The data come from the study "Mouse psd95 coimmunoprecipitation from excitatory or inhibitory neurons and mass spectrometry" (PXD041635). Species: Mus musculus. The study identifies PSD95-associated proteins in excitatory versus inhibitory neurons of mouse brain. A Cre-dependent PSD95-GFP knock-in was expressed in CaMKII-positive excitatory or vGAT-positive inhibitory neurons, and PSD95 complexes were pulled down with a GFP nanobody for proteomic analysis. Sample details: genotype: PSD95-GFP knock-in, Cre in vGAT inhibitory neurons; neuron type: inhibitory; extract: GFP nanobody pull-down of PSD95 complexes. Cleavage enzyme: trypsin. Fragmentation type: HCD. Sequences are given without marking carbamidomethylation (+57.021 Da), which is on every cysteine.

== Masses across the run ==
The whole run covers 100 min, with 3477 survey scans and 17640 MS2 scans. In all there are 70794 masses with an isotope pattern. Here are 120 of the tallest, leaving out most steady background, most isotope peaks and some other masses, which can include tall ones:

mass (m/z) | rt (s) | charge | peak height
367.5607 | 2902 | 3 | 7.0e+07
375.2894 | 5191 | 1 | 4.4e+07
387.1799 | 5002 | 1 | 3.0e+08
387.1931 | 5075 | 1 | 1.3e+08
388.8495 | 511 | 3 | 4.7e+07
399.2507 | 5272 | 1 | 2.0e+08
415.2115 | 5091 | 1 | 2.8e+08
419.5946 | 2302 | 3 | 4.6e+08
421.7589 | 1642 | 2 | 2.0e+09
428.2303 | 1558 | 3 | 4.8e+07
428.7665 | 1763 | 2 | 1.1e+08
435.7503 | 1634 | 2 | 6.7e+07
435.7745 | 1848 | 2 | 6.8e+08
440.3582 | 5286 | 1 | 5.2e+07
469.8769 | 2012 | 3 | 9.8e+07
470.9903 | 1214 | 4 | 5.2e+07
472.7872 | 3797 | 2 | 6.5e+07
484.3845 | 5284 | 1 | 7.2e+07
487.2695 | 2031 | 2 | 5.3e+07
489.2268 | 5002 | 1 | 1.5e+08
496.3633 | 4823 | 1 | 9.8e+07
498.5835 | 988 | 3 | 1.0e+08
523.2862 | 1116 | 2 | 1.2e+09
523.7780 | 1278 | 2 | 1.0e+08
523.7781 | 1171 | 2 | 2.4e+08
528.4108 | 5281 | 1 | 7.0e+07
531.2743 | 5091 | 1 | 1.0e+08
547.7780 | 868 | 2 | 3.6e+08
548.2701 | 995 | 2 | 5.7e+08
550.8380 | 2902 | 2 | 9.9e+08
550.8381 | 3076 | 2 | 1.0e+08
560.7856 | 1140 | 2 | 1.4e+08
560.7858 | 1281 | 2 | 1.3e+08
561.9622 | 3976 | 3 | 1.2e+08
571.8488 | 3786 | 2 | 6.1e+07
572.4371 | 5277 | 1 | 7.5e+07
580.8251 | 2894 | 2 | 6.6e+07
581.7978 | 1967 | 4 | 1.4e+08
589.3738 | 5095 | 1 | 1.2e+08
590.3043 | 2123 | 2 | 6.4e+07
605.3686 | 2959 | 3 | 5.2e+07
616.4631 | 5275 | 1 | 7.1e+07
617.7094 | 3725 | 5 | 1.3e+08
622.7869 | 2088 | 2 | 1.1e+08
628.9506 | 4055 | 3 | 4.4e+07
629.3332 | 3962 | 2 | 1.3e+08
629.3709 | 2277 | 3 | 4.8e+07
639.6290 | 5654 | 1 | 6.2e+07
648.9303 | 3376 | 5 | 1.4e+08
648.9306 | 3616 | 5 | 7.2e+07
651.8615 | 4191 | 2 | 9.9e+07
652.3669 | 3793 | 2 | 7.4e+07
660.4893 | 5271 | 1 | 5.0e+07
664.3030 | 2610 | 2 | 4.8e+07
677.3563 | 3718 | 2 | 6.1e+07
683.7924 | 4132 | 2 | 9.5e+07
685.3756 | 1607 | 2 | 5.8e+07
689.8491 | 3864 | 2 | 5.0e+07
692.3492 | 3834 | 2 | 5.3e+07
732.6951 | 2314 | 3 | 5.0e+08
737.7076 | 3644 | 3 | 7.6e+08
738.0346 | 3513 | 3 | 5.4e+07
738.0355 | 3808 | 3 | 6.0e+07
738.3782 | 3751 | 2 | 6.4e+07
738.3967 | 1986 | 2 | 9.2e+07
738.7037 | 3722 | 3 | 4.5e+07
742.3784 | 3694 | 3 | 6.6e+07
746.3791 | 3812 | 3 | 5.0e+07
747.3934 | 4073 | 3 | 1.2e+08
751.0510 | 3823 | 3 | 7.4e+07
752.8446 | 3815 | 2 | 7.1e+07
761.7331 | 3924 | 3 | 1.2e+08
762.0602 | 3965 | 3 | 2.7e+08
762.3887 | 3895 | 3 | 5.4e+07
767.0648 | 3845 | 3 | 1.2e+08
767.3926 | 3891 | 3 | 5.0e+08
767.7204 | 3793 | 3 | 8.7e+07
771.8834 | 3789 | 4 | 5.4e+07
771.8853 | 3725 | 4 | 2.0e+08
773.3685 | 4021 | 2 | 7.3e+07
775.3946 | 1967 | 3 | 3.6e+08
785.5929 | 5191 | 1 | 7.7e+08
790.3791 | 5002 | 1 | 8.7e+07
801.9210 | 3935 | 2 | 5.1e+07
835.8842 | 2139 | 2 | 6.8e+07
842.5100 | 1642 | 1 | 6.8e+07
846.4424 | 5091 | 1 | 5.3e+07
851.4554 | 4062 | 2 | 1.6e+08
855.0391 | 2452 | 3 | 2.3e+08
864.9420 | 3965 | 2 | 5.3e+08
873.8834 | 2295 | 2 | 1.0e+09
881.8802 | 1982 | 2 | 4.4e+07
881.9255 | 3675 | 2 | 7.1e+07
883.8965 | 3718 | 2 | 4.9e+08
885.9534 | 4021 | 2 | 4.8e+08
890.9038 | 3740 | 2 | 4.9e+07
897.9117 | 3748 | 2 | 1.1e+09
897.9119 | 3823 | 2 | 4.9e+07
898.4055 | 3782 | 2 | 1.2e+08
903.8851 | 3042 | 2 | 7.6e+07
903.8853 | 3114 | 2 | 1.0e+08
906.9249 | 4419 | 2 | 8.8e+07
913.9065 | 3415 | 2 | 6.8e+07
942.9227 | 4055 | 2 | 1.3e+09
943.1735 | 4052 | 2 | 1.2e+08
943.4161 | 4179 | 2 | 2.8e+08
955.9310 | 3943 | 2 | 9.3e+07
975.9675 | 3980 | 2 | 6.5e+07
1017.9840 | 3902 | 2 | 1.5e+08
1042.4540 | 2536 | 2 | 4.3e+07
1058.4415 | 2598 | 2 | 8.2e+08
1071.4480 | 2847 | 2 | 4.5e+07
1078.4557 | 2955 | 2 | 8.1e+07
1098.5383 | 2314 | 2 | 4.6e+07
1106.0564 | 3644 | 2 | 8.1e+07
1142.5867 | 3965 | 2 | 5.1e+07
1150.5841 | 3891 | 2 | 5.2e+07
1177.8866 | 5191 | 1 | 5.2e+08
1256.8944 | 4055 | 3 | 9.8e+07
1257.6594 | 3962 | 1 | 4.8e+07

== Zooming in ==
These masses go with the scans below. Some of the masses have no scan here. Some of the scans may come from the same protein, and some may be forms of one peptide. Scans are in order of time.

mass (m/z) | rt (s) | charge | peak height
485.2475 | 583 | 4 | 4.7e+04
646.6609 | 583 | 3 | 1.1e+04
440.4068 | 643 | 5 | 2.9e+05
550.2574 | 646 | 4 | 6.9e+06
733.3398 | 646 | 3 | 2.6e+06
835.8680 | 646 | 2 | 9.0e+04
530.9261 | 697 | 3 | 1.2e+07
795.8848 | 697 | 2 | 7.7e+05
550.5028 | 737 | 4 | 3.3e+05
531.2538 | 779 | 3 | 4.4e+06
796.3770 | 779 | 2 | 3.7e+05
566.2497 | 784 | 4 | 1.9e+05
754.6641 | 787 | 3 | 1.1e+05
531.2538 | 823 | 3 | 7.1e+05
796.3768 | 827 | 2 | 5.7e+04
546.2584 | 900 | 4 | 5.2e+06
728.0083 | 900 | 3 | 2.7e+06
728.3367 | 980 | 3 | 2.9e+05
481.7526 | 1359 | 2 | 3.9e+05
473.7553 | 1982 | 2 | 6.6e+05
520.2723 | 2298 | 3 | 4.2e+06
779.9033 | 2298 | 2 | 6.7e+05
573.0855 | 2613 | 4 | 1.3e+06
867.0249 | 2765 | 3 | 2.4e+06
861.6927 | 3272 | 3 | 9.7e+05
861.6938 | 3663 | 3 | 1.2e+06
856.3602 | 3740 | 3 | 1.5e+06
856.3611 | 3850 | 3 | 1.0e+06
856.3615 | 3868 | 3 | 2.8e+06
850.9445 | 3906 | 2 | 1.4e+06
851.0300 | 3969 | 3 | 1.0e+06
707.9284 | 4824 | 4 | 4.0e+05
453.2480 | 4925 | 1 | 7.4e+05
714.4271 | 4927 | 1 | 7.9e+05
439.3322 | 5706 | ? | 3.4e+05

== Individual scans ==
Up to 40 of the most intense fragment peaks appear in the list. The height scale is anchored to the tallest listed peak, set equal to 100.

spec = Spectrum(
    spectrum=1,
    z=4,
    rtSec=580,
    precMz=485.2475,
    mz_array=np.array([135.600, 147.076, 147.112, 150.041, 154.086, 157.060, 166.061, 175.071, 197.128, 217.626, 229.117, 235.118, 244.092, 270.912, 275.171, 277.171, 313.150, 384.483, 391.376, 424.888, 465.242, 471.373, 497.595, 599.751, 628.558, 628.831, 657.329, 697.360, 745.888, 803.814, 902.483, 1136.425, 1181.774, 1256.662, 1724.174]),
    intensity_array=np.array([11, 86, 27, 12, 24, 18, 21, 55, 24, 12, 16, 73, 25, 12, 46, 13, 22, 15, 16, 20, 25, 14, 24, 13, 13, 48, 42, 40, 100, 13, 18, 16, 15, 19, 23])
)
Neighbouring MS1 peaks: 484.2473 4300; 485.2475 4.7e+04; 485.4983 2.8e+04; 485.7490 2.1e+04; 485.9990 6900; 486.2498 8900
Annotation: y1 +K 147.11; y3 +GA 275.17; y12 1256.66; y12(2+) 628.83; y13(2+) +H 697.36; y13(3+) 465.24; y14(2+) +P 745.89; y14(3+) 497.60; b2 +SS 175.07; b2-18 157.06; b3-18 244.09; a2 147.08; internal VP 197.13; internal PH 235.12
Best match: SSSSVPHTTPRPVSQDGAK
Assignment confidence: 90%

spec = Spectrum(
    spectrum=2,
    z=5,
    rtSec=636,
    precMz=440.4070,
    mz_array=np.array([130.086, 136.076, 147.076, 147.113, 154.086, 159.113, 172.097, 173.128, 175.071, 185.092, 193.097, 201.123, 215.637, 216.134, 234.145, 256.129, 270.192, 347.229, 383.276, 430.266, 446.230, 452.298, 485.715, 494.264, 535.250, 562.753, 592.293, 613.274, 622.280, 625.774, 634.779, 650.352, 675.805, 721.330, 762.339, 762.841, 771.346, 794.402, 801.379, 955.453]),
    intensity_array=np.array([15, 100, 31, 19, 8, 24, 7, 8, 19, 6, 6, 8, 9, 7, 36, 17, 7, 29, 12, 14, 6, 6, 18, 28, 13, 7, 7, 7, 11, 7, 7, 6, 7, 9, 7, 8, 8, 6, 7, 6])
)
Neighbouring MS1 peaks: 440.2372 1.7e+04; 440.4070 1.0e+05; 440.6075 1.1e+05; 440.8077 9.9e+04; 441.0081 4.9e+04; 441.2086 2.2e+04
Annotation: y1 +K 147.11; y2 +S 234.15; y3 +L 347.23; y4 +M(ox) 494.26; y7 +SGY 801.38; y9 +PG 955.45; y10(2+) +N 535.25; b2 +SS 175.07; b12(2+) 622.28; b16(2+) 771.35; y1-17 130.09; y2-18 216.13; y4-64 430.27; y6-64 650.35; y8-64 794.40; b3-18 256.13; b12-18(2+) 613.27; b16-18(2+) 762.34; a2 147.08; internal VT-28 173.13; internal VT 201.12; imm. Y 136.08; b16-18(2+) isotope 762.84
Best match: SSVTTAGHHHNNPGSGYM(ox)LSK
Assignment confidence: 90%

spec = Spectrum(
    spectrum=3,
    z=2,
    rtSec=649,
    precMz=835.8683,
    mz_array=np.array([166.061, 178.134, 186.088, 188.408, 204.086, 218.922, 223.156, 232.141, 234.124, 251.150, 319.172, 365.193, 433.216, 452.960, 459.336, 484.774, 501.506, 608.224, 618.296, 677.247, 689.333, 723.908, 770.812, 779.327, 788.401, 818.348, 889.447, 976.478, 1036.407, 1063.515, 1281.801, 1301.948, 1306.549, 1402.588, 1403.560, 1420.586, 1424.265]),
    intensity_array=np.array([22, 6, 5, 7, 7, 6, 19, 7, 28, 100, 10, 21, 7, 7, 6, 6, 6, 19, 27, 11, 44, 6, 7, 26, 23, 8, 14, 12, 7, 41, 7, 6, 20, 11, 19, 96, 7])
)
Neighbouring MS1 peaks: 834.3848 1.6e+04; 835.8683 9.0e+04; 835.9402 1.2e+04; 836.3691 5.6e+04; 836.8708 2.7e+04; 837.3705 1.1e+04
Annotation: y2 +GR 232.14; y3 +S 319.17; y4 +N 433.22; y6 +GQ 618.30; y7 +A 689.33; y8 +V 788.40; y9 +T 889.45; y10 +S 976.48; y11 +S 1063.52; y12 +Y(ph) 1306.55; y13 +N 1420.59; y14(2+) +H 779.33; b2 +LH 251.15; b3 +N 365.19; b4 +Y(ph) 608.22; y13-18 1402.59; y13-17 1403.56; y14-17(2+) 770.81; b5-18 677.25; b9-17 1036.41; a2 223.16; internal GQ 186.09
Best match: LHNY(ph)SSTVAGQNSGR
Assignment confidence: 99%

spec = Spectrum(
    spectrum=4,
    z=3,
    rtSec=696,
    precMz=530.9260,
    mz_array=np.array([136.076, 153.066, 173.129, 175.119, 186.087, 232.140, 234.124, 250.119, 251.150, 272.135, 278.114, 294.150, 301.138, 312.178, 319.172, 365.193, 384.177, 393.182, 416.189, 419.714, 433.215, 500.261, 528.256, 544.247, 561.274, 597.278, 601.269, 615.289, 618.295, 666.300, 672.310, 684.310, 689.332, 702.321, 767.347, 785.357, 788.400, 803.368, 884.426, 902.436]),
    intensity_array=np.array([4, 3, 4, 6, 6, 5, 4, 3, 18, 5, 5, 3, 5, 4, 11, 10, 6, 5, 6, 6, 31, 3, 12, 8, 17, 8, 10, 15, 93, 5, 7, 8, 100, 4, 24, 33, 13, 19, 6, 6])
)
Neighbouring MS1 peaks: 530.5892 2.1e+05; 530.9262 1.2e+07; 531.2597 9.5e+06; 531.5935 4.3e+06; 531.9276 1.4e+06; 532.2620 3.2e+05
Relative to scan 3, the neutral mass is about 79.97 Da lighter. Shared peaks include scan 3's b2, b3, y2, y3, y4, y6, y7 and y8. Moved by the same mass: scan 3's b4 to 528.26.
Annotation: y1 +R 175.12; y2 +G 232.14; y3 +S 319.17; y4 +N 433.22; y5 +Q 561.27; y6 +G 618.30; y7 +A 689.33; y8 +V 788.40; b2 +LH 251.15; b3 +N 365.19; b4 +Y 528.26; b5 +S 615.29; b6 +S 702.32; b7 +T 803.37; b8 +V 902.44; y4-17 416.19; y5-17 544.25; y5-18(2+) 272.14; y6-17 601.27; y6-17(2+) 301.14; y7-17 672.31; b5-18 597.28; b6-18 684.31; b7-18 785.36; b7-18(2+) 393.18; b8-18 884.43; a4 500.26; internal GQ 186.09; internal NY-28 250.12; internal NY 278.11; imm. Y 136.08
Best match: LHNYSSTVAGQNSGR
Assignment confidence: 99%

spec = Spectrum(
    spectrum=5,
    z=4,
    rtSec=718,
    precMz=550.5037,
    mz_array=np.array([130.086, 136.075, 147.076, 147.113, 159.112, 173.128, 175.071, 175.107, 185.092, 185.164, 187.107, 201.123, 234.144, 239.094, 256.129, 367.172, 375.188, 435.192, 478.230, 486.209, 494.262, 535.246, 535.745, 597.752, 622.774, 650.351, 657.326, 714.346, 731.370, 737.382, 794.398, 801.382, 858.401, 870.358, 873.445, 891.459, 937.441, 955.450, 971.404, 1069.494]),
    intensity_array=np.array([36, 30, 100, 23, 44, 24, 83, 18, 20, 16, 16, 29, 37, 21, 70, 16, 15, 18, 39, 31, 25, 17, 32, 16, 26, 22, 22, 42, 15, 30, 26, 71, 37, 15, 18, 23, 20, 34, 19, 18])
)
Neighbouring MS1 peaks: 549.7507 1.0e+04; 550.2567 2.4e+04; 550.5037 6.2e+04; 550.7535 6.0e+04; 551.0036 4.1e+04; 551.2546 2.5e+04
Compared with scan 2, this peptide measures about 0.99 Da heavier. Recurring here: that scan's b2, y1, y2, y4, y7, y9 and y10(2+). Shifted by that mass, divided by the ion's charge: that scan's b12(2+) to 622.77.
Annotation: y1 +K 147.11; y2 +S 234.14; y4 +M(ox)L 494.26; y5 +Y 657.33; y6 +G 714.35; y7 +S 801.38; y8 +G 858.40; y9 +P 955.45; y9(2+) 478.23; y10 +N 1069.49; y10(2+) 535.25; b2 +SS 175.07; b4 +VT 375.19; b12(2+) 622.77; y1-17 130.09; y6-64 650.35; y7-64 737.38; y8-64 794.40; y9-64 891.46; y9-18 937.44; b3-18 256.13; a2 147.08; internal SV-28 159.11; internal VT-28 173.13; internal SV 187.11; internal VT 201.12; internal TAGH 367.17; imm. Y 136.08
Best match: SSVTTAGHHHN(deam)NPGSGYM(ox)LSK
Assignment confidence: 50%
Runners-up: SSVTTAGHHHNN(deam)PGSGYM(ox)LSK - 35%

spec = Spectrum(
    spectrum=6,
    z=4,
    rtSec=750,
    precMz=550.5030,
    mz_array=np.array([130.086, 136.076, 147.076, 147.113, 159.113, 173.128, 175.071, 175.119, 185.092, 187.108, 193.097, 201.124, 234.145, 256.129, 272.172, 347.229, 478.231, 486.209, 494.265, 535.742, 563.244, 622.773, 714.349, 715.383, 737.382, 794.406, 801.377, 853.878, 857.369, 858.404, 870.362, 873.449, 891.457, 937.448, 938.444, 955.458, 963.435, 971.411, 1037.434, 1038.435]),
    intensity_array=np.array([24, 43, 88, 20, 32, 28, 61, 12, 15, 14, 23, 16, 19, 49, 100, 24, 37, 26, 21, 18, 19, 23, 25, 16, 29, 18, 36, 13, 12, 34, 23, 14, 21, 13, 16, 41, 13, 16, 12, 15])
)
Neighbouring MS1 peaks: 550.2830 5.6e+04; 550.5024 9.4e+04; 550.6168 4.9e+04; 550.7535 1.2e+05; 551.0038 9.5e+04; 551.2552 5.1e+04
Compared with scan 2, this peptide measures about 0.98 Da heavier. The peaks in common include that scan's b2, y1, y2, y3, y4, y7 and y9. Moved by the same mass, divided by the ion's charge: scan 2's b12(2+) to 622.77, y10(2+) to 535.74.
Annotation: y1 +K 147.11; y2 +S 234.15; y3 +L 347.23; y4 +M(ox) 494.27; y6 +GY 714.35; y7 +S 801.38; y8 +G 858.40; y9 +P 955.46; y9(2+) 478.23; y10(2+) +N(deam) 535.74; y18(2+) 963.44; b2 +SS 175.07; b12(2+) 622.77; y1-17 130.09; y7-64 737.38; y8-64 794.41; y9-64 891.46; y9-18 937.45; y16-17(2+) 853.88; b3-18 256.13; a2 147.08; internal SV-28 159.11; internal VT-28 173.13; internal SV 187.11; internal VT 201.12; imm. Y 136.08
Best match: SSVTTAGHHHNN(deam)PGSGYM(ox)LSK
Assignment confidence: 60%
Runners-up: SSVTTAGHHHN(deam)NPGSGYM(ox)LSK - 30%

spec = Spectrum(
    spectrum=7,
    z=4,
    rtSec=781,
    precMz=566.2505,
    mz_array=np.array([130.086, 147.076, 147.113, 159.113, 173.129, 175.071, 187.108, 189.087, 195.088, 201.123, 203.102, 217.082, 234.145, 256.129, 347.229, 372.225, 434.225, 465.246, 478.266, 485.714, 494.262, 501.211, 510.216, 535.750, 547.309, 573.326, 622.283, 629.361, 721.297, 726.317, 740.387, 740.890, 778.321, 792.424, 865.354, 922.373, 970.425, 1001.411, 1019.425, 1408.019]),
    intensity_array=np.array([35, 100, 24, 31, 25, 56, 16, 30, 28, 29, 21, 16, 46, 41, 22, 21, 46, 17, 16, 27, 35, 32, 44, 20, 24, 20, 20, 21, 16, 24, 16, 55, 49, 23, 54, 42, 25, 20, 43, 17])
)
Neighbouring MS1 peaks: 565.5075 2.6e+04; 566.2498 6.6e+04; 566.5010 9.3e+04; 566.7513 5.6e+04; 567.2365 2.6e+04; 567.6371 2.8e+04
Relative to scan 2, this peptide measures about 63.97 Da heavier. The peaks in common include scan 2's b2, b12(2+), y1, y2 and y3. Moved by the same mass: scan 2's y7 to 865.35, y9 to 1019.43.
Annotation: y1 +K 147.11; y2 +S 234.15; y3 +L 347.23; y4 +M 478.27; y5 +Y(ph) 721.30; y6 +G 778.32; y7 +S 865.35; y8 +G 922.37; y9 +P 1019.43; y9(2+) 510.22; b2 +SS 175.07; b12(2+) 622.28; y1-17 130.09; y9-18 1001.41; y9-18(2+) 501.21; b3-18 256.13; a2 147.08; internal SV-28 159.11; internal VT-28 173.13; internal SV 187.11; internal GH 195.09; internal VT 201.12; internal TT 203.10
Best match: SSVTTAGHHHNNPGSGY(ph)MLSK
Assignment confidence: 99%

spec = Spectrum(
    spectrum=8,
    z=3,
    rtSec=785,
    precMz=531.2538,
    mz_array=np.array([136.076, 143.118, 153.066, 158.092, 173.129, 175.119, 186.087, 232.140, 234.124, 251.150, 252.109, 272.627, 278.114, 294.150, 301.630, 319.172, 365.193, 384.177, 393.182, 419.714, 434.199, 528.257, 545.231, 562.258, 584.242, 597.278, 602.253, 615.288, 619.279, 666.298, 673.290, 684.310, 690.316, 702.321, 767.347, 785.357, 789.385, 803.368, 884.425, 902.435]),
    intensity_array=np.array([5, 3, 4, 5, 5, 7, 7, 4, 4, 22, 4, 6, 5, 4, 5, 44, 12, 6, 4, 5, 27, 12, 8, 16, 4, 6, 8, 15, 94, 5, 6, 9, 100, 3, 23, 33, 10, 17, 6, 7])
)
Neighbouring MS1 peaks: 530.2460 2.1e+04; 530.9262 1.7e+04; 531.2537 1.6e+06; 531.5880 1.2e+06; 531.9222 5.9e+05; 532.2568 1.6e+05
Relative to scan 4, this peptide measures about 0.98 Da heavier. The peaks in common include that scan's b4, b5, b6, b7, b8, y1, y2 and y3. Moved by the same mass: that scan's y4 to 434.20, y5 to 562.26, y6 to 619.28, y7 to 690.32, y8 to 789.39.
Annotation: y1 +R 175.12; y2 +G 232.14; y3 +S 319.17; y4 +N(deam) 434.20; y5 +Q 562.26; y6 +G 619.28; y7 +A 690.32; y8 +V 789.39; b2 +LH 251.15; b3 +N 365.19; b4 +Y 528.26; b5 +S 615.29; b6 +S 702.32; b7 +T 803.37; b8 +V 902.44; y1-17 158.09; y5-17 545.23; y5-18(2+) 272.63; y6-17 602.25; y6-17(2+) 301.63; y7-17 673.29; b5-18 597.28; b6-18 684.31; b7-18 785.36; b7-18(2+) 393.18; b8-18 884.43; internal GQ 186.09; internal HN 252.11; internal NY 278.11; imm. Y 136.08
Best match: LHNYSSTVAGQN(deam)SGR
Assignment confidence: 99%

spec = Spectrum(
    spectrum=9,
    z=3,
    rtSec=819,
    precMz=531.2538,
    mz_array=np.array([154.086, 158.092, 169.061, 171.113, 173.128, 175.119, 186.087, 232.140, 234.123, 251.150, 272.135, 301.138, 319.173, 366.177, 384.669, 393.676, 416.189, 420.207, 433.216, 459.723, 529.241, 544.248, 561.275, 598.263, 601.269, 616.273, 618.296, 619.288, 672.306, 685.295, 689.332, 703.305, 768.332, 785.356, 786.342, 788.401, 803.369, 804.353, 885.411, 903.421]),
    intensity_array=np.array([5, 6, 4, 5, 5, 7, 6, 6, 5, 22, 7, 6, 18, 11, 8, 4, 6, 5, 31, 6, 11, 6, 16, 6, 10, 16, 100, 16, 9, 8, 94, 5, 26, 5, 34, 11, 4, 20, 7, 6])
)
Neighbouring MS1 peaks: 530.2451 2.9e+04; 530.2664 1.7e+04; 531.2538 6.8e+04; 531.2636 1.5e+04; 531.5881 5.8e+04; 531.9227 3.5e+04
The same precursor as scan 8. A modification may sit on another residue here, which would move the fragments between the two sites. Recurring here: that scan's b2, y1, y2 and y3.
Annotation: y1 +R 175.12; y2 +G 232.14; y3 +S 319.17; y4 +N 433.22; y5 +Q 561.28; y6 +G 618.30; y7 +A 689.33; y8 +V 788.40; b2 +LH 251.15; b3 +N(deam) 366.18; b4 +Y 529.24; b5 +S 616.27; b6 +S 703.31; b7 +T 804.35; b8 +V 903.42; y1-17 158.09; y4-17 416.19; y5-17 544.25; y5-18(2+) 272.14; y6-17 601.27; y6-17(2+) 301.14; y7-17 672.31; b5-18 598.26; b6-18 685.30; b7-18 786.34; b7-18(2+) 393.68; b8-18 885.41; internal VA 171.11; internal GQ 186.09
Best match: LHN(deam)YSSTVAGQNSGR
Assignment confidence: 99%

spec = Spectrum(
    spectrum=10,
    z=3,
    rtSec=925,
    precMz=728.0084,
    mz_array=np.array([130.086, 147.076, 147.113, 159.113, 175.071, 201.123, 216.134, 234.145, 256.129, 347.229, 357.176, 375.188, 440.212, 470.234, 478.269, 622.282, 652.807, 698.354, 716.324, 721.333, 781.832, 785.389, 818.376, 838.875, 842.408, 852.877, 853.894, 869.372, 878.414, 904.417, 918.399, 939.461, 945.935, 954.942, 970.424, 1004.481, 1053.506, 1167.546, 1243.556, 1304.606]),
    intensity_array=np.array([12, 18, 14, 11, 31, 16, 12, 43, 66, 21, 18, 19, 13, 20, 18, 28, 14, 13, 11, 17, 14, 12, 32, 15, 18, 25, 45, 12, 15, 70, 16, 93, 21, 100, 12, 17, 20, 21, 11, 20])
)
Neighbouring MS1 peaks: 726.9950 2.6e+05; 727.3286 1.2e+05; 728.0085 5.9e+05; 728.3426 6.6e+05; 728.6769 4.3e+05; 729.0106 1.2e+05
Relative to scan 2, the neutral mass is about 16.00 Da lighter. Recurring here: scan 2's b2, b12(2+), y1, y2 and y3. Moved by the same mass: that scan's y4 to 478.27, y7 to 785.39, y9 to 939.46.
Annotation: y1 +K 147.11; y2 +S 234.15; y3 +L 347.23; y4 +M 478.27; y6 +GY 698.35; y7 +S 785.39; y8 +G 842.41; y9 +P 939.46; y9(2+) 470.23; y10 +N 1053.51; y11 +N 1167.55; y12 +H 1304.61; y12(2+) 652.81; y13(2+) +H 721.33; y15(2+) +GH 818.38; y16(2+) +A 853.89; y17(2+) +T 904.42; y18(2+) +T 954.94; y19(2+) +V 1004.48; b2 +SS 175.07; b4 +VT 375.19; b9 878.41; b12 +HNN 1243.56; b12(2+) 622.28; b17(2+) 852.88; b18(2+) +M 918.40; y1-17 130.09; y2-18 216.13; y18-18(2+) 945.94; b3-18 256.13; b4-18 357.18; a2 147.08; internal VT 201.12
Best match: SSVTTAGHHHNNPGSGYMLSK
Assignment confidence: 99%

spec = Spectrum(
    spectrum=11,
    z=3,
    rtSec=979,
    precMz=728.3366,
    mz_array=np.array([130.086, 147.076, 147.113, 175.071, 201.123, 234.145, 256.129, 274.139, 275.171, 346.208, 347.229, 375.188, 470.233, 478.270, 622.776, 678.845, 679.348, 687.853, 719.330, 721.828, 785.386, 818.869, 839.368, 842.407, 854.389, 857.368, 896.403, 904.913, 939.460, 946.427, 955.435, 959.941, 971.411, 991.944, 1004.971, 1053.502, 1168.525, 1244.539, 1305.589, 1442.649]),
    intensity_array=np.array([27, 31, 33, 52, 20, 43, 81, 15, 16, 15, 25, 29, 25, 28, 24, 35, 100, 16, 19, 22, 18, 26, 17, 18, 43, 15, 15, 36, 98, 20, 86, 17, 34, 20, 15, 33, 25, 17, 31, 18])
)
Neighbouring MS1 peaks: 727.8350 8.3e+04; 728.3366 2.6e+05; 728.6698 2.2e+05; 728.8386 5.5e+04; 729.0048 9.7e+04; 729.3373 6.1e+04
Compared with scan 10, the neutral mass is about 0.98 Da heavier. The peaks in common include scan 10's y2, y3, y4, y7, y8, y9, y9(2+) and y10. Moved by the same mass, divided by the ion's charge: that scan's b12 to 1244.54, b12(2+) to 622.78, y11 to 1168.53, y12 to 1305.59, y13(2+) to 721.83.
Annotation: y1 +K 147.11; y2 +S 234.15; y3 +L 347.23; y4 +M 478.27; y7 +SGY 785.39; y8 +G 842.41; y9 +P 939.46; y9(2+) 470.23; y10 +N 1053.50; y11 +N(deam) 1168.53; y12 +H 1305.59; y13 +H 1442.65; y13(2+) 721.83; y15(2+) +GH 818.87; y16(2+) +A 854.39; y17(2+) +T 904.91; y18(2+) +T 955.44; y19(2+) +V 1004.97; b2 +SS 175.07; b3 +V 274.14; b4 +T 375.19; b12 1244.54; b12(2+) 622.78; y1-17 130.09; y17-17(2+) 896.40; y18-18(2+) 946.43; b3-18 256.13; a2 147.08; internal VT 201.12
Best match: SSVTTAGHHHN(deam)NPGSGYMLSK
Assignment confidence: 90%
Runners-up: SSVTTAGHHHNN(deam)PGSGYMLSK - 10%

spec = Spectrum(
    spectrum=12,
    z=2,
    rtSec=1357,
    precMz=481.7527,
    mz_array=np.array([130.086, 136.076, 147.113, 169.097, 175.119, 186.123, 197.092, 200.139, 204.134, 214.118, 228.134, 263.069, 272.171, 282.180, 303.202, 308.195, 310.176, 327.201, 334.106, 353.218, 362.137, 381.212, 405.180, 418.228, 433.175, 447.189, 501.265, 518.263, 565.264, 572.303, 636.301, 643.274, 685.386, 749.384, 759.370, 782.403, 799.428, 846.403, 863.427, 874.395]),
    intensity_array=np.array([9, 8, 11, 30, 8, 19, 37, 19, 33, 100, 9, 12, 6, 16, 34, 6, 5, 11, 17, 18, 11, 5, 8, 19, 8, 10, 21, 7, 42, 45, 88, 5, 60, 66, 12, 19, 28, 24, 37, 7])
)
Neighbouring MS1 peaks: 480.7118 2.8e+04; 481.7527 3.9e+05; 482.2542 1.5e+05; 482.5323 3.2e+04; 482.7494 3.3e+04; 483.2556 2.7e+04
Annotation: y1 +K 147.11; y2 +G 204.13; y3 +V 303.20; y4 +D 418.23; y5 +M(ox) 565.26; y6 +A 636.30; y7 +L 749.38; y8 +N 863.43; b2 +VN 214.12; b3 +L 327.20; b7 759.37; y1-17 130.09; y5-64 501.27; y6-64 572.30; y7-64 685.39; y8-64 799.43; y8-17 846.40; b2-17 197.09; b3-17 310.18; b4-17 381.21; b6-17 643.27; a2 186.12; internal NL-28 200.14; internal NL 228.13; internal M(ox)D 263.07; internal AM(ox)D 334.11; internal M(ox)DV 362.14; internal AM(ox)DV 433.18; internal LAM(ox)D 447.19
Best match: VNLAM(ox)DVGK
Assignment confidence: 99%

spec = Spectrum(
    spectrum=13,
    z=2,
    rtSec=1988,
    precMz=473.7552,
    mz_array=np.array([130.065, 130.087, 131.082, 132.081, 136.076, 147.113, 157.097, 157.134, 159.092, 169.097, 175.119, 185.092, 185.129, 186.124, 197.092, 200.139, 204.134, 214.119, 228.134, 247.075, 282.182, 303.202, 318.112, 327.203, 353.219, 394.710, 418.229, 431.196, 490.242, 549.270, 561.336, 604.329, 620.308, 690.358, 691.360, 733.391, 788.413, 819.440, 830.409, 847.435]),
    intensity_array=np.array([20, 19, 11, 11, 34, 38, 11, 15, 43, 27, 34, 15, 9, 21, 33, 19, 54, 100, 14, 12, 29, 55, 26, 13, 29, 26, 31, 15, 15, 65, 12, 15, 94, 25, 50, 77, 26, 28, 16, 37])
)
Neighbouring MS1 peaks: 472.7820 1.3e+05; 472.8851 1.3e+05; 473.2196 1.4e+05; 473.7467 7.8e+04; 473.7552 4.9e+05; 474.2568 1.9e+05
Against scan 12, this peptide measures about 16.00 Da lighter. Shared peaks include that scan's b2, b3, y1, y2, y3 and y4. Shifted by that mass: scan 12's y5 to 549.27, y6 to 620.31, y7 to 733.39, y8 to 847.44.
Annotation: y1 +K 147.11; y2 +G 204.13; y3 +V 303.20; y4 +D 418.23; y5 +M 549.27; y6 +A 620.31; y7 +L 733.39; y8 +N 847.44; b2 +VN 214.12; b3 +L 327.20; y1-17 130.09; y8-17 830.41; b2-17 197.09; a2 186.12; internal VG 157.10; internal LA-28 157.13; internal LA 185.13; internal NL-28 200.14; internal NL 228.13; internal MD 247.08; internal AMD 318.11; internal LAMD 431.20
Best match: VNLAMDVGK
Assignment confidence: 99%

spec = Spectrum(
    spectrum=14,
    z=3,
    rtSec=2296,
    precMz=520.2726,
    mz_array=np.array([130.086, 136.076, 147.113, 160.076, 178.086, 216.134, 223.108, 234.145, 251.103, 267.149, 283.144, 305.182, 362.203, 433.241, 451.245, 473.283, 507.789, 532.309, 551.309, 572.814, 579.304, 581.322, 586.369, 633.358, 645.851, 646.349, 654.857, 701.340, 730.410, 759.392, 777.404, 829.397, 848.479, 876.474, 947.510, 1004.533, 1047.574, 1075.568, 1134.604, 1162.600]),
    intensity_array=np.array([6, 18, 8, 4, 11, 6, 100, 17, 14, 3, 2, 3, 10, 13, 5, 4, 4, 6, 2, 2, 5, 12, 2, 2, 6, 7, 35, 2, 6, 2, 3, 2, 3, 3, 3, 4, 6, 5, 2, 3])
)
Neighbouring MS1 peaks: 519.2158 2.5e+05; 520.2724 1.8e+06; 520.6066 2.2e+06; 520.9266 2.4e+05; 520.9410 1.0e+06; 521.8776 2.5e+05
Annotation: y1 +K 147.11; y2 +S 234.15; y3 +A 305.18; y4 +G 362.20; y5 +A 433.24; y6 +V 532.31; y7 +T 633.36; y8 +P 730.41; y10(2+) +RQ 507.79; y11(2+) +F 581.32; y12(2+) +F 654.86; b2 +SY 251.10; b5 +FFR 701.34; b6 +Q 829.40; y1-17 130.09; y2-18 216.13; y11-17(2+) 572.81; y12-18(2+) 645.85; y12-17(2+) 646.35; a2 223.11; internal FFR 451.25; internal FFRQ 579.30; imm. Y 136.08
Best match: SYFFRQPTVAGASK
Assignment confidence: 99%

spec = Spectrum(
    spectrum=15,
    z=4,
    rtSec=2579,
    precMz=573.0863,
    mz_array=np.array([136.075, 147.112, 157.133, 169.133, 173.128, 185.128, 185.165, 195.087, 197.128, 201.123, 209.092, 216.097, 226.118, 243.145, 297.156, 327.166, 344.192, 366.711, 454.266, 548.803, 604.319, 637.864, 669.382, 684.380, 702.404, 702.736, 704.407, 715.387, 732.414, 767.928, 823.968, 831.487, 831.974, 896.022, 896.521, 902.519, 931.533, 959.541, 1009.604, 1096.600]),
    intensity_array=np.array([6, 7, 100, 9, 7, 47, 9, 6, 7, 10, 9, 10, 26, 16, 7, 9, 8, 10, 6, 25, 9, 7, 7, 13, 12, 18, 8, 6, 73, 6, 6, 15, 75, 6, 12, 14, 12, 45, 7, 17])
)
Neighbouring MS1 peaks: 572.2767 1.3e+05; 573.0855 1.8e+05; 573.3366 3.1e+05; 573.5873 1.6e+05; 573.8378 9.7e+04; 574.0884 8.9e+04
Annotation: y1 +K 147.11; y6 732.41; y6(2+) 366.71; y7 +V 831.49; y8 +A 902.52; y9 +G 959.54; y10 +H 1096.60; y10(2+) 548.80; y13(2+) +SAL 684.38; y16(2+) +PVV 831.97; y17(2+) +K 896.02; y19(3+) +TN 669.38; y20(3+) +V 702.40; b2 +AL 185.13; b10 1009.60; y6-17 715.39; a2 157.13; internal PV-28 169.13; internal VT-28 173.13; internal HG 195.09; internal PV 197.13; internal VT 201.12; internal TN 216.10; internal NK 243.15; internal TNK 344.19; internal PVVSA 454.27; y20(3+) isotope 702.74; y17(2+) isotope 896.52
Best match: ALVTNKPVVSALHGAVPGRFQK
Assignment confidence: 99%

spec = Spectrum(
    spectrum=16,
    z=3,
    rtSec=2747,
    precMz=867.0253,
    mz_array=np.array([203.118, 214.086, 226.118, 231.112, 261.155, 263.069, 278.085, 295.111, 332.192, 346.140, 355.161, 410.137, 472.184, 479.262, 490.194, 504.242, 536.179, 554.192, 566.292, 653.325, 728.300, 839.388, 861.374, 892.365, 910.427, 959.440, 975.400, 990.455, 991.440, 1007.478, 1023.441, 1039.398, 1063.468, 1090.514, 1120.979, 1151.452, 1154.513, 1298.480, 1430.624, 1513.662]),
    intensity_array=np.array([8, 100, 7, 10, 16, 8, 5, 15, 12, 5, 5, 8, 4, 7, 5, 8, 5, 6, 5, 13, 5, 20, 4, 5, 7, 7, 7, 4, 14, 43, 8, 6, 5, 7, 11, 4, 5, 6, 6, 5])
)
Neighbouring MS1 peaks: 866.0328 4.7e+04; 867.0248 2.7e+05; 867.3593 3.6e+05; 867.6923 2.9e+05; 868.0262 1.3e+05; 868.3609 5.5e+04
Annotation: y2 +NK 261.16; y3 +A 332.19; y4 +F 479.26; y5 +S 566.29; y6 +S 653.33; y8 +GE 839.39; y9 +A 910.43; y10 +P 1007.48; y10(2+) 504.24; y18(2+) 1023.44; b2 +FM(ox) 295.11; b3 +D 410.14; b5 +GS 554.19; y10-17 990.46; b2-64 231.11; b3-64 346.14; b5-64 490.19; b5-18 536.18; internal PAG 226.12; internal M(ox)D 263.07; internal PAGE 355.16
Best match: FM(ox)DGSPYAHM(diox)FEMPAGESSFANK
Assignment confidence: 50%
Runners-up: FM(ox)DGSPYAHMFEM(diox)PAGESSFANK - 30%; something else - 20%

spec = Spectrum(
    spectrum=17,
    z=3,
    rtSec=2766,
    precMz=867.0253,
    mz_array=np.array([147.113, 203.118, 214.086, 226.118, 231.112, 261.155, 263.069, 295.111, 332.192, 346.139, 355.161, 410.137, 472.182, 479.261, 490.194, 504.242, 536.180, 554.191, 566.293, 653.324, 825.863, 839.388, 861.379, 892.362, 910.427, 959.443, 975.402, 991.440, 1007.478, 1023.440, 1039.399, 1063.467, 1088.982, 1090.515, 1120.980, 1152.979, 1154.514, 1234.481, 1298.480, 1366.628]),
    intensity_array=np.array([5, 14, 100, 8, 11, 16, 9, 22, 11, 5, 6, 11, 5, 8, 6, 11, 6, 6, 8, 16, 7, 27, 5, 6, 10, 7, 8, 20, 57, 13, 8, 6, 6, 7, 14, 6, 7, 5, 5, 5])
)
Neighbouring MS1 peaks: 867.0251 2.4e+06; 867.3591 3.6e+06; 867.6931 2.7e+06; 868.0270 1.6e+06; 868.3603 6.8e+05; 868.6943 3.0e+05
Annotation: y1 +K 147.11; y2 +N 261.16; y3 +A 332.19; y4 +F 479.26; y5 +S 566.29; y6 +S 653.32; y8 +GE 839.39; y9 +A 910.43; y10 +P 1007.48; y10(2+) 504.24; y18(2+) 1023.44; y21(2+) +DGS 1152.98; b2 +FM(ox) 295.11; b3 +D 410.14; b5 +GS 554.19; b2-64 231.11; b3-64 346.14; b5-64 490.19; b5-18 536.18; internal PAG 226.12; internal M(ox)D 263.07; internal PAGE 355.16
Best match: FM(ox)DGSPYAHM(diox)FEMPAGESSFANK
Assignment confidence: 45%
Runners-up: FM(ox)DGSPYAHMFEM(diox)PAGESSFANK - 40%; something else - 15%

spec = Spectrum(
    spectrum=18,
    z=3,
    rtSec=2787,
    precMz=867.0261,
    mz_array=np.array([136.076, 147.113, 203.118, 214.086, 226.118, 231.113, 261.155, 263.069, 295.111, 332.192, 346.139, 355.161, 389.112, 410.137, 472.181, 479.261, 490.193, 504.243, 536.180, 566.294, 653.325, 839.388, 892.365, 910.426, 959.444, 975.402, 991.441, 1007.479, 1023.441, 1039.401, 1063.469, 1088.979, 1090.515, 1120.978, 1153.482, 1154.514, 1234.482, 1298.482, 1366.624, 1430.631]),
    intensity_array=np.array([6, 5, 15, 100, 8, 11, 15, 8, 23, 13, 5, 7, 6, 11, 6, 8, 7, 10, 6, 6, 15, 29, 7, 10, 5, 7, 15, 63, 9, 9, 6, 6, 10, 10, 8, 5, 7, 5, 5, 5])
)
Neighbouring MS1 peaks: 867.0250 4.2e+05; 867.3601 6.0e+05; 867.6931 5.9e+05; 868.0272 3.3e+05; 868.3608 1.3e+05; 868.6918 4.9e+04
Annotation: y1 +K 147.11; y2 +N 261.16; y3 +A 332.19; y4 +F 479.26; y5 +S 566.29; y6 +S 653.33; y8 +GE 839.39; y9 +A 910.43; y10 +P 1007.48; y10(2+) 504.24; y18(2+) 1023.44; b2 +FM(ox) 295.11; b3 +D 410.14; y11-17 1153.48; b2-64 231.11; b3-64 346.14; b5-64 490.19; b5-18 536.18; internal PAG 226.12; internal M(ox)D 263.07; internal PAGE 355.16; imm. Y 136.08
Best match: FM(ox)DGSPYAHMFEM(diox)PAGESSFANK
Assignment confidence: 45%
Runners-up: FM(ox)DGSPYAHM(diox)FEMPAGESSFANK - 40%; something else - 15%

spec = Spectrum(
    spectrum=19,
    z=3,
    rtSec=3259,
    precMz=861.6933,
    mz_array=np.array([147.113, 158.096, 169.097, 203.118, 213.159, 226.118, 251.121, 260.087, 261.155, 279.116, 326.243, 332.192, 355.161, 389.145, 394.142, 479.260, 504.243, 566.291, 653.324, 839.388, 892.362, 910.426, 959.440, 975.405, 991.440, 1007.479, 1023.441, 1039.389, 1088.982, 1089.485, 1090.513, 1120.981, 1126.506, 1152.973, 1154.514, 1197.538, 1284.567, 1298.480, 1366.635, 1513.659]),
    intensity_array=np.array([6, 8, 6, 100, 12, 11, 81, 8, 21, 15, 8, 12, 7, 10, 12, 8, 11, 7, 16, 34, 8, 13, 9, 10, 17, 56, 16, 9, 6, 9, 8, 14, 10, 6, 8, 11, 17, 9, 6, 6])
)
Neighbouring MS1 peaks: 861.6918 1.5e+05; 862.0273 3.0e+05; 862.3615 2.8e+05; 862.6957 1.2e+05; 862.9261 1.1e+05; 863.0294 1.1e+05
Annotation: y1 +K 147.11; y2 +N 261.16; y3 +A 332.19; y4 +F 479.26; y5 +S 566.29; y6 +S 653.32; y8 +GE 839.39; y9 +A 910.43; y10 +P 1007.48; y10(2+) 504.24; y11 +M(ox) 1154.51; y18(2+) 1023.44; y21(2+) +DGS 1152.97; b2 +FM 279.12; b3 +D 394.14; y11-64 1090.51; y14-64 1513.66; y18-64(2+) 991.44; y21-64(2+) 1120.98; a2 251.12; internal PA 169.10; internal PAG 226.12; internal DGS 260.09; internal PAGE 355.16
Best match: FMDGSPYAHM(ox)FEM(ox)PAGESSFANK
Assignment confidence: 99%

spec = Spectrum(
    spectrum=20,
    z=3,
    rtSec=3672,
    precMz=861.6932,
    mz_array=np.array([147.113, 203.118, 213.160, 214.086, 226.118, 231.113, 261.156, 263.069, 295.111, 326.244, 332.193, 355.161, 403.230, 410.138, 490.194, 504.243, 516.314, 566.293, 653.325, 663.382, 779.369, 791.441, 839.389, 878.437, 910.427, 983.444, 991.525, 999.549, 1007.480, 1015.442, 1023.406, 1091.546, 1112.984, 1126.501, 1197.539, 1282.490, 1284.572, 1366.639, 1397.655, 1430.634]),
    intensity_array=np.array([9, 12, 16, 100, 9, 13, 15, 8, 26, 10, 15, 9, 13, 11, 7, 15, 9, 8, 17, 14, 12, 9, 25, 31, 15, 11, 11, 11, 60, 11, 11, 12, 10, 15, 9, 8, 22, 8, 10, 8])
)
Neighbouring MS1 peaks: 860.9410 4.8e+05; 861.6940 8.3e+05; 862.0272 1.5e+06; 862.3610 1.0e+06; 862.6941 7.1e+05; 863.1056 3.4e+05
The same precursor as scan 19, but 7 min later. A modification may sit on another residue here, which would move the fragments between the two sites. Shared peaks include that scan's y2, y3, y5, y6, y8, y9, y10 and y10(2+).
Annotation: y1 +K 147.11; y2 +N 261.16; y3 +A 332.19; y5 +SF 566.29; y6 +S 653.33; y8 +GE 839.39; y9 +A 910.43; y10 +P 1007.48; y10(2+) 504.24; y13 +FEM(ox) 1430.63; y18(2+) 1015.44; b2 +FM(ox) 295.11; b3 +D 410.14; y18-64(2+) 983.44; b2-64 231.11; b5-64 490.19; internal PAG 226.12; internal PAGE 355.16
Best match: FM(ox)DGSPYAHMFEM(ox)PAGESSFANK
Assignment confidence: 85%
Runners-up: FM(ox)DGSPYAHM(ox)FEMPAGESSFANK - 15%

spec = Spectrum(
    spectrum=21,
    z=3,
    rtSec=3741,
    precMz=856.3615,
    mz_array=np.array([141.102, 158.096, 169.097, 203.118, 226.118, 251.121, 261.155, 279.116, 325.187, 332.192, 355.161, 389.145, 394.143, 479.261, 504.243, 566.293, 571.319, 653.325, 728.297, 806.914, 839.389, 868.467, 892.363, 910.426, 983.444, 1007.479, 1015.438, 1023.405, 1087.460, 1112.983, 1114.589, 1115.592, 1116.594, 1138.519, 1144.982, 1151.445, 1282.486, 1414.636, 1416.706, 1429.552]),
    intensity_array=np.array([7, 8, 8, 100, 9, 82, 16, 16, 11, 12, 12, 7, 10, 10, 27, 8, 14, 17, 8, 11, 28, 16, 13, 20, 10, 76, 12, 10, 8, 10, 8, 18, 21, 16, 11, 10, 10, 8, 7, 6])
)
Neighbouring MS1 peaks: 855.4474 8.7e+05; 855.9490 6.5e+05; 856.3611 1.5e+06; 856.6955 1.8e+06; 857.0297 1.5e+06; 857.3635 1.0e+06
Compared with scan 20, the neutral mass is about 16.00 Da lighter. The peaks in common include that scan's y3, y5, y6, y8, y9, y10, y10(2+) and y18(2+). Moved by the same mass: scan 20's b2 to 279.12, b3 to 394.14, y13 to 1414.64.
Annotation: y2 +NK 261.16; y3 +A 332.19; y4 +F 479.26; y5 +S 566.29; y6 +S 653.33; y8 +GE 839.39; y9 +A 910.43; y10 +P 1007.48; y10(2+) 504.24; y11 +M 1138.52; y13 +FE 1414.64; y18(2+) 1015.44; y20(2+) +GS 1087.46; y21(2+) +D 1144.98; b2 +FM 279.12; b3 +D 394.14; b12 1429.55; y18-64(2+) 983.44; y21-64(2+) 1112.98; a2 251.12; internal PA-28 141.10; internal PA 169.10; internal PAG 226.12; internal PAGE 355.16
Best match: FMDGSPYAHM(ox)FEMPAGESSFANK
Assignment confidence: 99%

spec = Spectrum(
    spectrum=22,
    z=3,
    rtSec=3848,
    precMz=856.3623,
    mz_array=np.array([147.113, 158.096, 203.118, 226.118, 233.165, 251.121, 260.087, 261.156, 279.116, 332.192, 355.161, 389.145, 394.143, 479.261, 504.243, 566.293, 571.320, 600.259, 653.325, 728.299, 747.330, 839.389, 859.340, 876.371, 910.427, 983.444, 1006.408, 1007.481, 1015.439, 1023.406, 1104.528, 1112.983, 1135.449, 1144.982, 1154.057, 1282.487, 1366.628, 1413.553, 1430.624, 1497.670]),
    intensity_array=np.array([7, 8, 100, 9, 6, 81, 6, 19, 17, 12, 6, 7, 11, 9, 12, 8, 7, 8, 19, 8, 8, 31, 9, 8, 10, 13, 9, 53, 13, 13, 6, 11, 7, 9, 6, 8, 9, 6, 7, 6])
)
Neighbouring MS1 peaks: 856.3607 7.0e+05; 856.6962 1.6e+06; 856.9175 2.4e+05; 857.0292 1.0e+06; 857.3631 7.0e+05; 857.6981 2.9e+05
Same precursor as scan 21, but 2 min later. A modification may sit on another residue here, which would move the fragments between the two sites. The peaks in common include scan 21's y5, y6, y8, y9, y10, y10(2+), y18(2+) and y21(2+).
Annotation: y1 +K 147.11; y2 +N 261.16; y3 +A 332.19; y4 +F 479.26; y5 +S 566.29; y6 +S 653.33; y8 +GE 839.39; y9 +A 910.43; y10 +P 1007.48; y10(2+) 504.24; y13 +FEM(ox) 1430.62; y18(2+) 1015.44; y21(2+) +DGS 1144.98; b2 +FM 279.12; b3 +D 394.14; b9 1006.41; b12 +MFE 1413.55; y13-64 1366.63; y14-64 1497.67; y16-18(2+) 876.37; y18-64(2+) 983.44; y21-64(2+) 1112.98; a2 251.12; internal PAG 226.12; internal DGS 260.09; internal PAGE 355.16; internal PYAHM 600.26; internal PYAHMF 747.33
Best match: FMDGSPYAHMFEM(ox)PAGESSFANK
Assignment confidence: 98%

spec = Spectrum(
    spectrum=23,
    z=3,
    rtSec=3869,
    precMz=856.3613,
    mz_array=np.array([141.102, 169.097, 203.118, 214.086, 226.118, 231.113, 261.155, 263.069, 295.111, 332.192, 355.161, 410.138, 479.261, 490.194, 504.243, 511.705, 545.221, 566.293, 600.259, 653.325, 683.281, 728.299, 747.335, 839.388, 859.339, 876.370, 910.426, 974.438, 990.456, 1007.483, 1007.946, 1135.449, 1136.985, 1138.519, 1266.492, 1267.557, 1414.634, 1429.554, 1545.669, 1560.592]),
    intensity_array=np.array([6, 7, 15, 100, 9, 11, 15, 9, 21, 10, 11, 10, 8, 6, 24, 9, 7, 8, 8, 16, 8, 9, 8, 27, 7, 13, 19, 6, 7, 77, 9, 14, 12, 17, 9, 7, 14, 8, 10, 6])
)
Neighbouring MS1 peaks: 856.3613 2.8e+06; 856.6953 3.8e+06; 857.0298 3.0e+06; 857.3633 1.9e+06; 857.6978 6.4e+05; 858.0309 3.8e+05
The same precursor as scan 21, but 2 min later. A modification may sit on another residue here, which would move the fragments between the two sites. Recurring here: that scan's y5, y6, y8, y9, y10, y10(2+), y11 and y13.
Annotation: y2 +NK 261.16; y3 +A 332.19; y4 +F 479.26; y5 +S 566.29; y6 +S 653.33; y8 +GE 839.39; y9 +A 910.43; y10 +P 1007.48; y10(2+) 504.24; y11 +M 1138.52; y12 +E 1267.56; y13 +F 1414.63; y14 +M 1545.67; y21(2+) 1136.99; b2 +FM(ox) 295.11; b3 +D 410.14; b9(2+) 511.71; b12 +MFE 1429.55; b13 +M 1560.59; y10-17 990.46; b2-64 231.11; b5-64 490.19; internal PA-28 141.10; internal PA 169.10; internal PAG 226.12; internal M(ox)D 263.07; internal PAGE 355.16; internal HMFE 545.22; internal PYAHM 600.26
Best match: FM(ox)DGSPYAHMFEMPAGESSFANK
Assignment confidence: 99%

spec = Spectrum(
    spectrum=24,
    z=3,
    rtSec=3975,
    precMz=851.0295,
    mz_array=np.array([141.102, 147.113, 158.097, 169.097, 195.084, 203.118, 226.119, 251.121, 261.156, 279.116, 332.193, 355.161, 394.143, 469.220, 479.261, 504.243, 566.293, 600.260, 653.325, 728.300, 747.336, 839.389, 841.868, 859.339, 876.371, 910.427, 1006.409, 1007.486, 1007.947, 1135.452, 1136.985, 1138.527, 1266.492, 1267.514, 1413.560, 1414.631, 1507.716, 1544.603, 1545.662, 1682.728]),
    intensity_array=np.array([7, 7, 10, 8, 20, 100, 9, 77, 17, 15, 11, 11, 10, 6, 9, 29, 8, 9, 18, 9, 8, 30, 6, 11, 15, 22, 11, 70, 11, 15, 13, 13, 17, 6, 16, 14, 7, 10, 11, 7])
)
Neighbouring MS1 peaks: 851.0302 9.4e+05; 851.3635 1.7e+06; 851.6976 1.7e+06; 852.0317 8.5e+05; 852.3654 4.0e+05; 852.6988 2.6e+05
Compared with scan 23, this peptide measures about 16.00 Da lighter. Recurring here: scan 23's y8, y9, y10, y10(2+), y11, y13, y14 and y21(2+). Shifted by that mass: scan 23's b2 to 279.12, b3 to 394.14, b12 to 1413.56, b13 to 1544.60.
Annotation: y1 +K 147.11; y2 +N 261.16; y3 +A 332.19; y4 +F 479.26; y5 +S 566.29; y6 +S 653.33; y8 +GE 839.39; y9 +A 910.43; y10 +P 1007.49; y10(2+) 504.24; y11 +M 1138.53; y13 +FE 1414.63; y14 +M 1545.66; y15 +H 1682.73; y15(2+) 841.87; y21(2+) 1136.99; b2 +FM 279.12; b3 +D 394.14; b9 1006.41; b12 +MFE 1413.56; b13 +M 1544.60; a2 251.12; internal PA-28 141.10; internal PA 169.10; internal PAG 226.12; internal PAGE 355.16; internal PYAH 469.22; internal PYAHM 600.26
Best match: FMDGSPYAHMFEMPAGESSFANK
Assignment confidence: 99%

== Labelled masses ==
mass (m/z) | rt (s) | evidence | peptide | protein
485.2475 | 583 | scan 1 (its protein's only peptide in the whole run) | SSSSVPHTTPRPVSQDGAK | Nyap2 (rests on one peptide)
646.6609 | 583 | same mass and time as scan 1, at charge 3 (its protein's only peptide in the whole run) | SSSSVPHTTPRPVSQDGAK | Nyap2 (rests on one peptide)
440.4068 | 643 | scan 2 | SSVTTAGHHHNNPGSGYM(ox)LSK | Grin2b
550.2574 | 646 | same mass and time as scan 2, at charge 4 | SSVTTAGHHHNNPGSGYM(ox)LSK | Grin2b
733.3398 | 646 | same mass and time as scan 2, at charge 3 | SSVTTAGHHHNNPGSGYM(ox)LSK | Grin2b
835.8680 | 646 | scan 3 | LHNY(ph)SSTVAGQNSGR | Grin2b
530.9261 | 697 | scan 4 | LHNYSSTVAGQNSGR | Grin2b
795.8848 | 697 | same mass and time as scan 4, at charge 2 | LHNYSSTVAGQNSGR | Grin2b
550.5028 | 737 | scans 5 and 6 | SSVTTAGHHHNN(deam)PGSGYM(ox)LSK (site uncertain) | Grin2b
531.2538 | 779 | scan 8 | LHNYSSTVAGQN(deam)SGR | Grin2b
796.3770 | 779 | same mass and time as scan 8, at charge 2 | LHNYSSTVAGQN(deam)SGR | Grin2b
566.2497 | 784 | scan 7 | SSVTTAGHHHNNPGSGY(ph)MLSK | Grin2b
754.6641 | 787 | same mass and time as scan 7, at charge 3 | SSVTTAGHHHNNPGSGY(ph)MLSK | Grin2b
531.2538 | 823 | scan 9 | LHN(deam)YSSTVAGQNSGR | Grin2b
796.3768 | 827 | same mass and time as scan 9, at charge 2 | LHN(deam)YSSTVAGQNSGR | Grin2b
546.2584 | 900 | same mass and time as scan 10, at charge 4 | SSVTTAGHHHNNPGSGYMLSK | Grin2b
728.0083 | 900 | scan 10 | SSVTTAGHHHNNPGSGYMLSK | Grin2b
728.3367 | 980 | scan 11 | SSVTTAGHHHN(deam)NPGSGYMLSK (site uncertain) | Grin2b
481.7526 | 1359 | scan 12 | VNLAM(ox)DVGK | Pkm
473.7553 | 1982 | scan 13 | VNLAMDVGK | Pkm
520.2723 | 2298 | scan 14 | SYFFRQPTVAGASK | Grin2b
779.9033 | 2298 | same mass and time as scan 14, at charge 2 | SYFFRQPTVAGASK | Grin2b
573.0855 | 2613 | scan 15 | ALVTNKPVVSALHGAVPGRFQK | Grin2b
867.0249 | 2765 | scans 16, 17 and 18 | FM(ox)DGSPYAHM(diox)FEMPAGESSFANK (site uncertain) | Grin2b
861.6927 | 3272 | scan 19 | FMDGSPYAHM(ox)FEM(ox)PAGESSFANK | Grin2b
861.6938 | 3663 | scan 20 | FM(ox)DGSPYAHMFEM(ox)PAGESSFANK (site uncertain) | Grin2b
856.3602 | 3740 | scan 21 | FMDGSPYAHM(ox)FEMPAGESSFANK | Grin2b
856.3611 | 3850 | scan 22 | FMDGSPYAHMFEM(ox)PAGESSFANK | Grin2b
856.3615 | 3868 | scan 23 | FM(ox)DGSPYAHMFEMPAGESSFANK | Grin2b
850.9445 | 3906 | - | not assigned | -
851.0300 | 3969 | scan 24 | FMDGSPYAHMFEMPAGESSFANK | Grin2b
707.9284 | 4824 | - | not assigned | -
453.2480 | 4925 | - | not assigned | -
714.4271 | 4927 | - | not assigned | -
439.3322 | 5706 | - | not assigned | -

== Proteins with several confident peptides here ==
- Scans 2, 3, 4, 5, 6, 7, 8, 9, 10, 11, 14, 15, 16, 17, 18, 19, 20, 21, 22, 23 and 24: 5 peptides of Glutamate receptor ionotropic, NMDA 2B (Grin2b, Q01097). These scans cover residues 1222-1236, 1330-1373, 1401-1414 and 1421-1442 of its 1482 residues.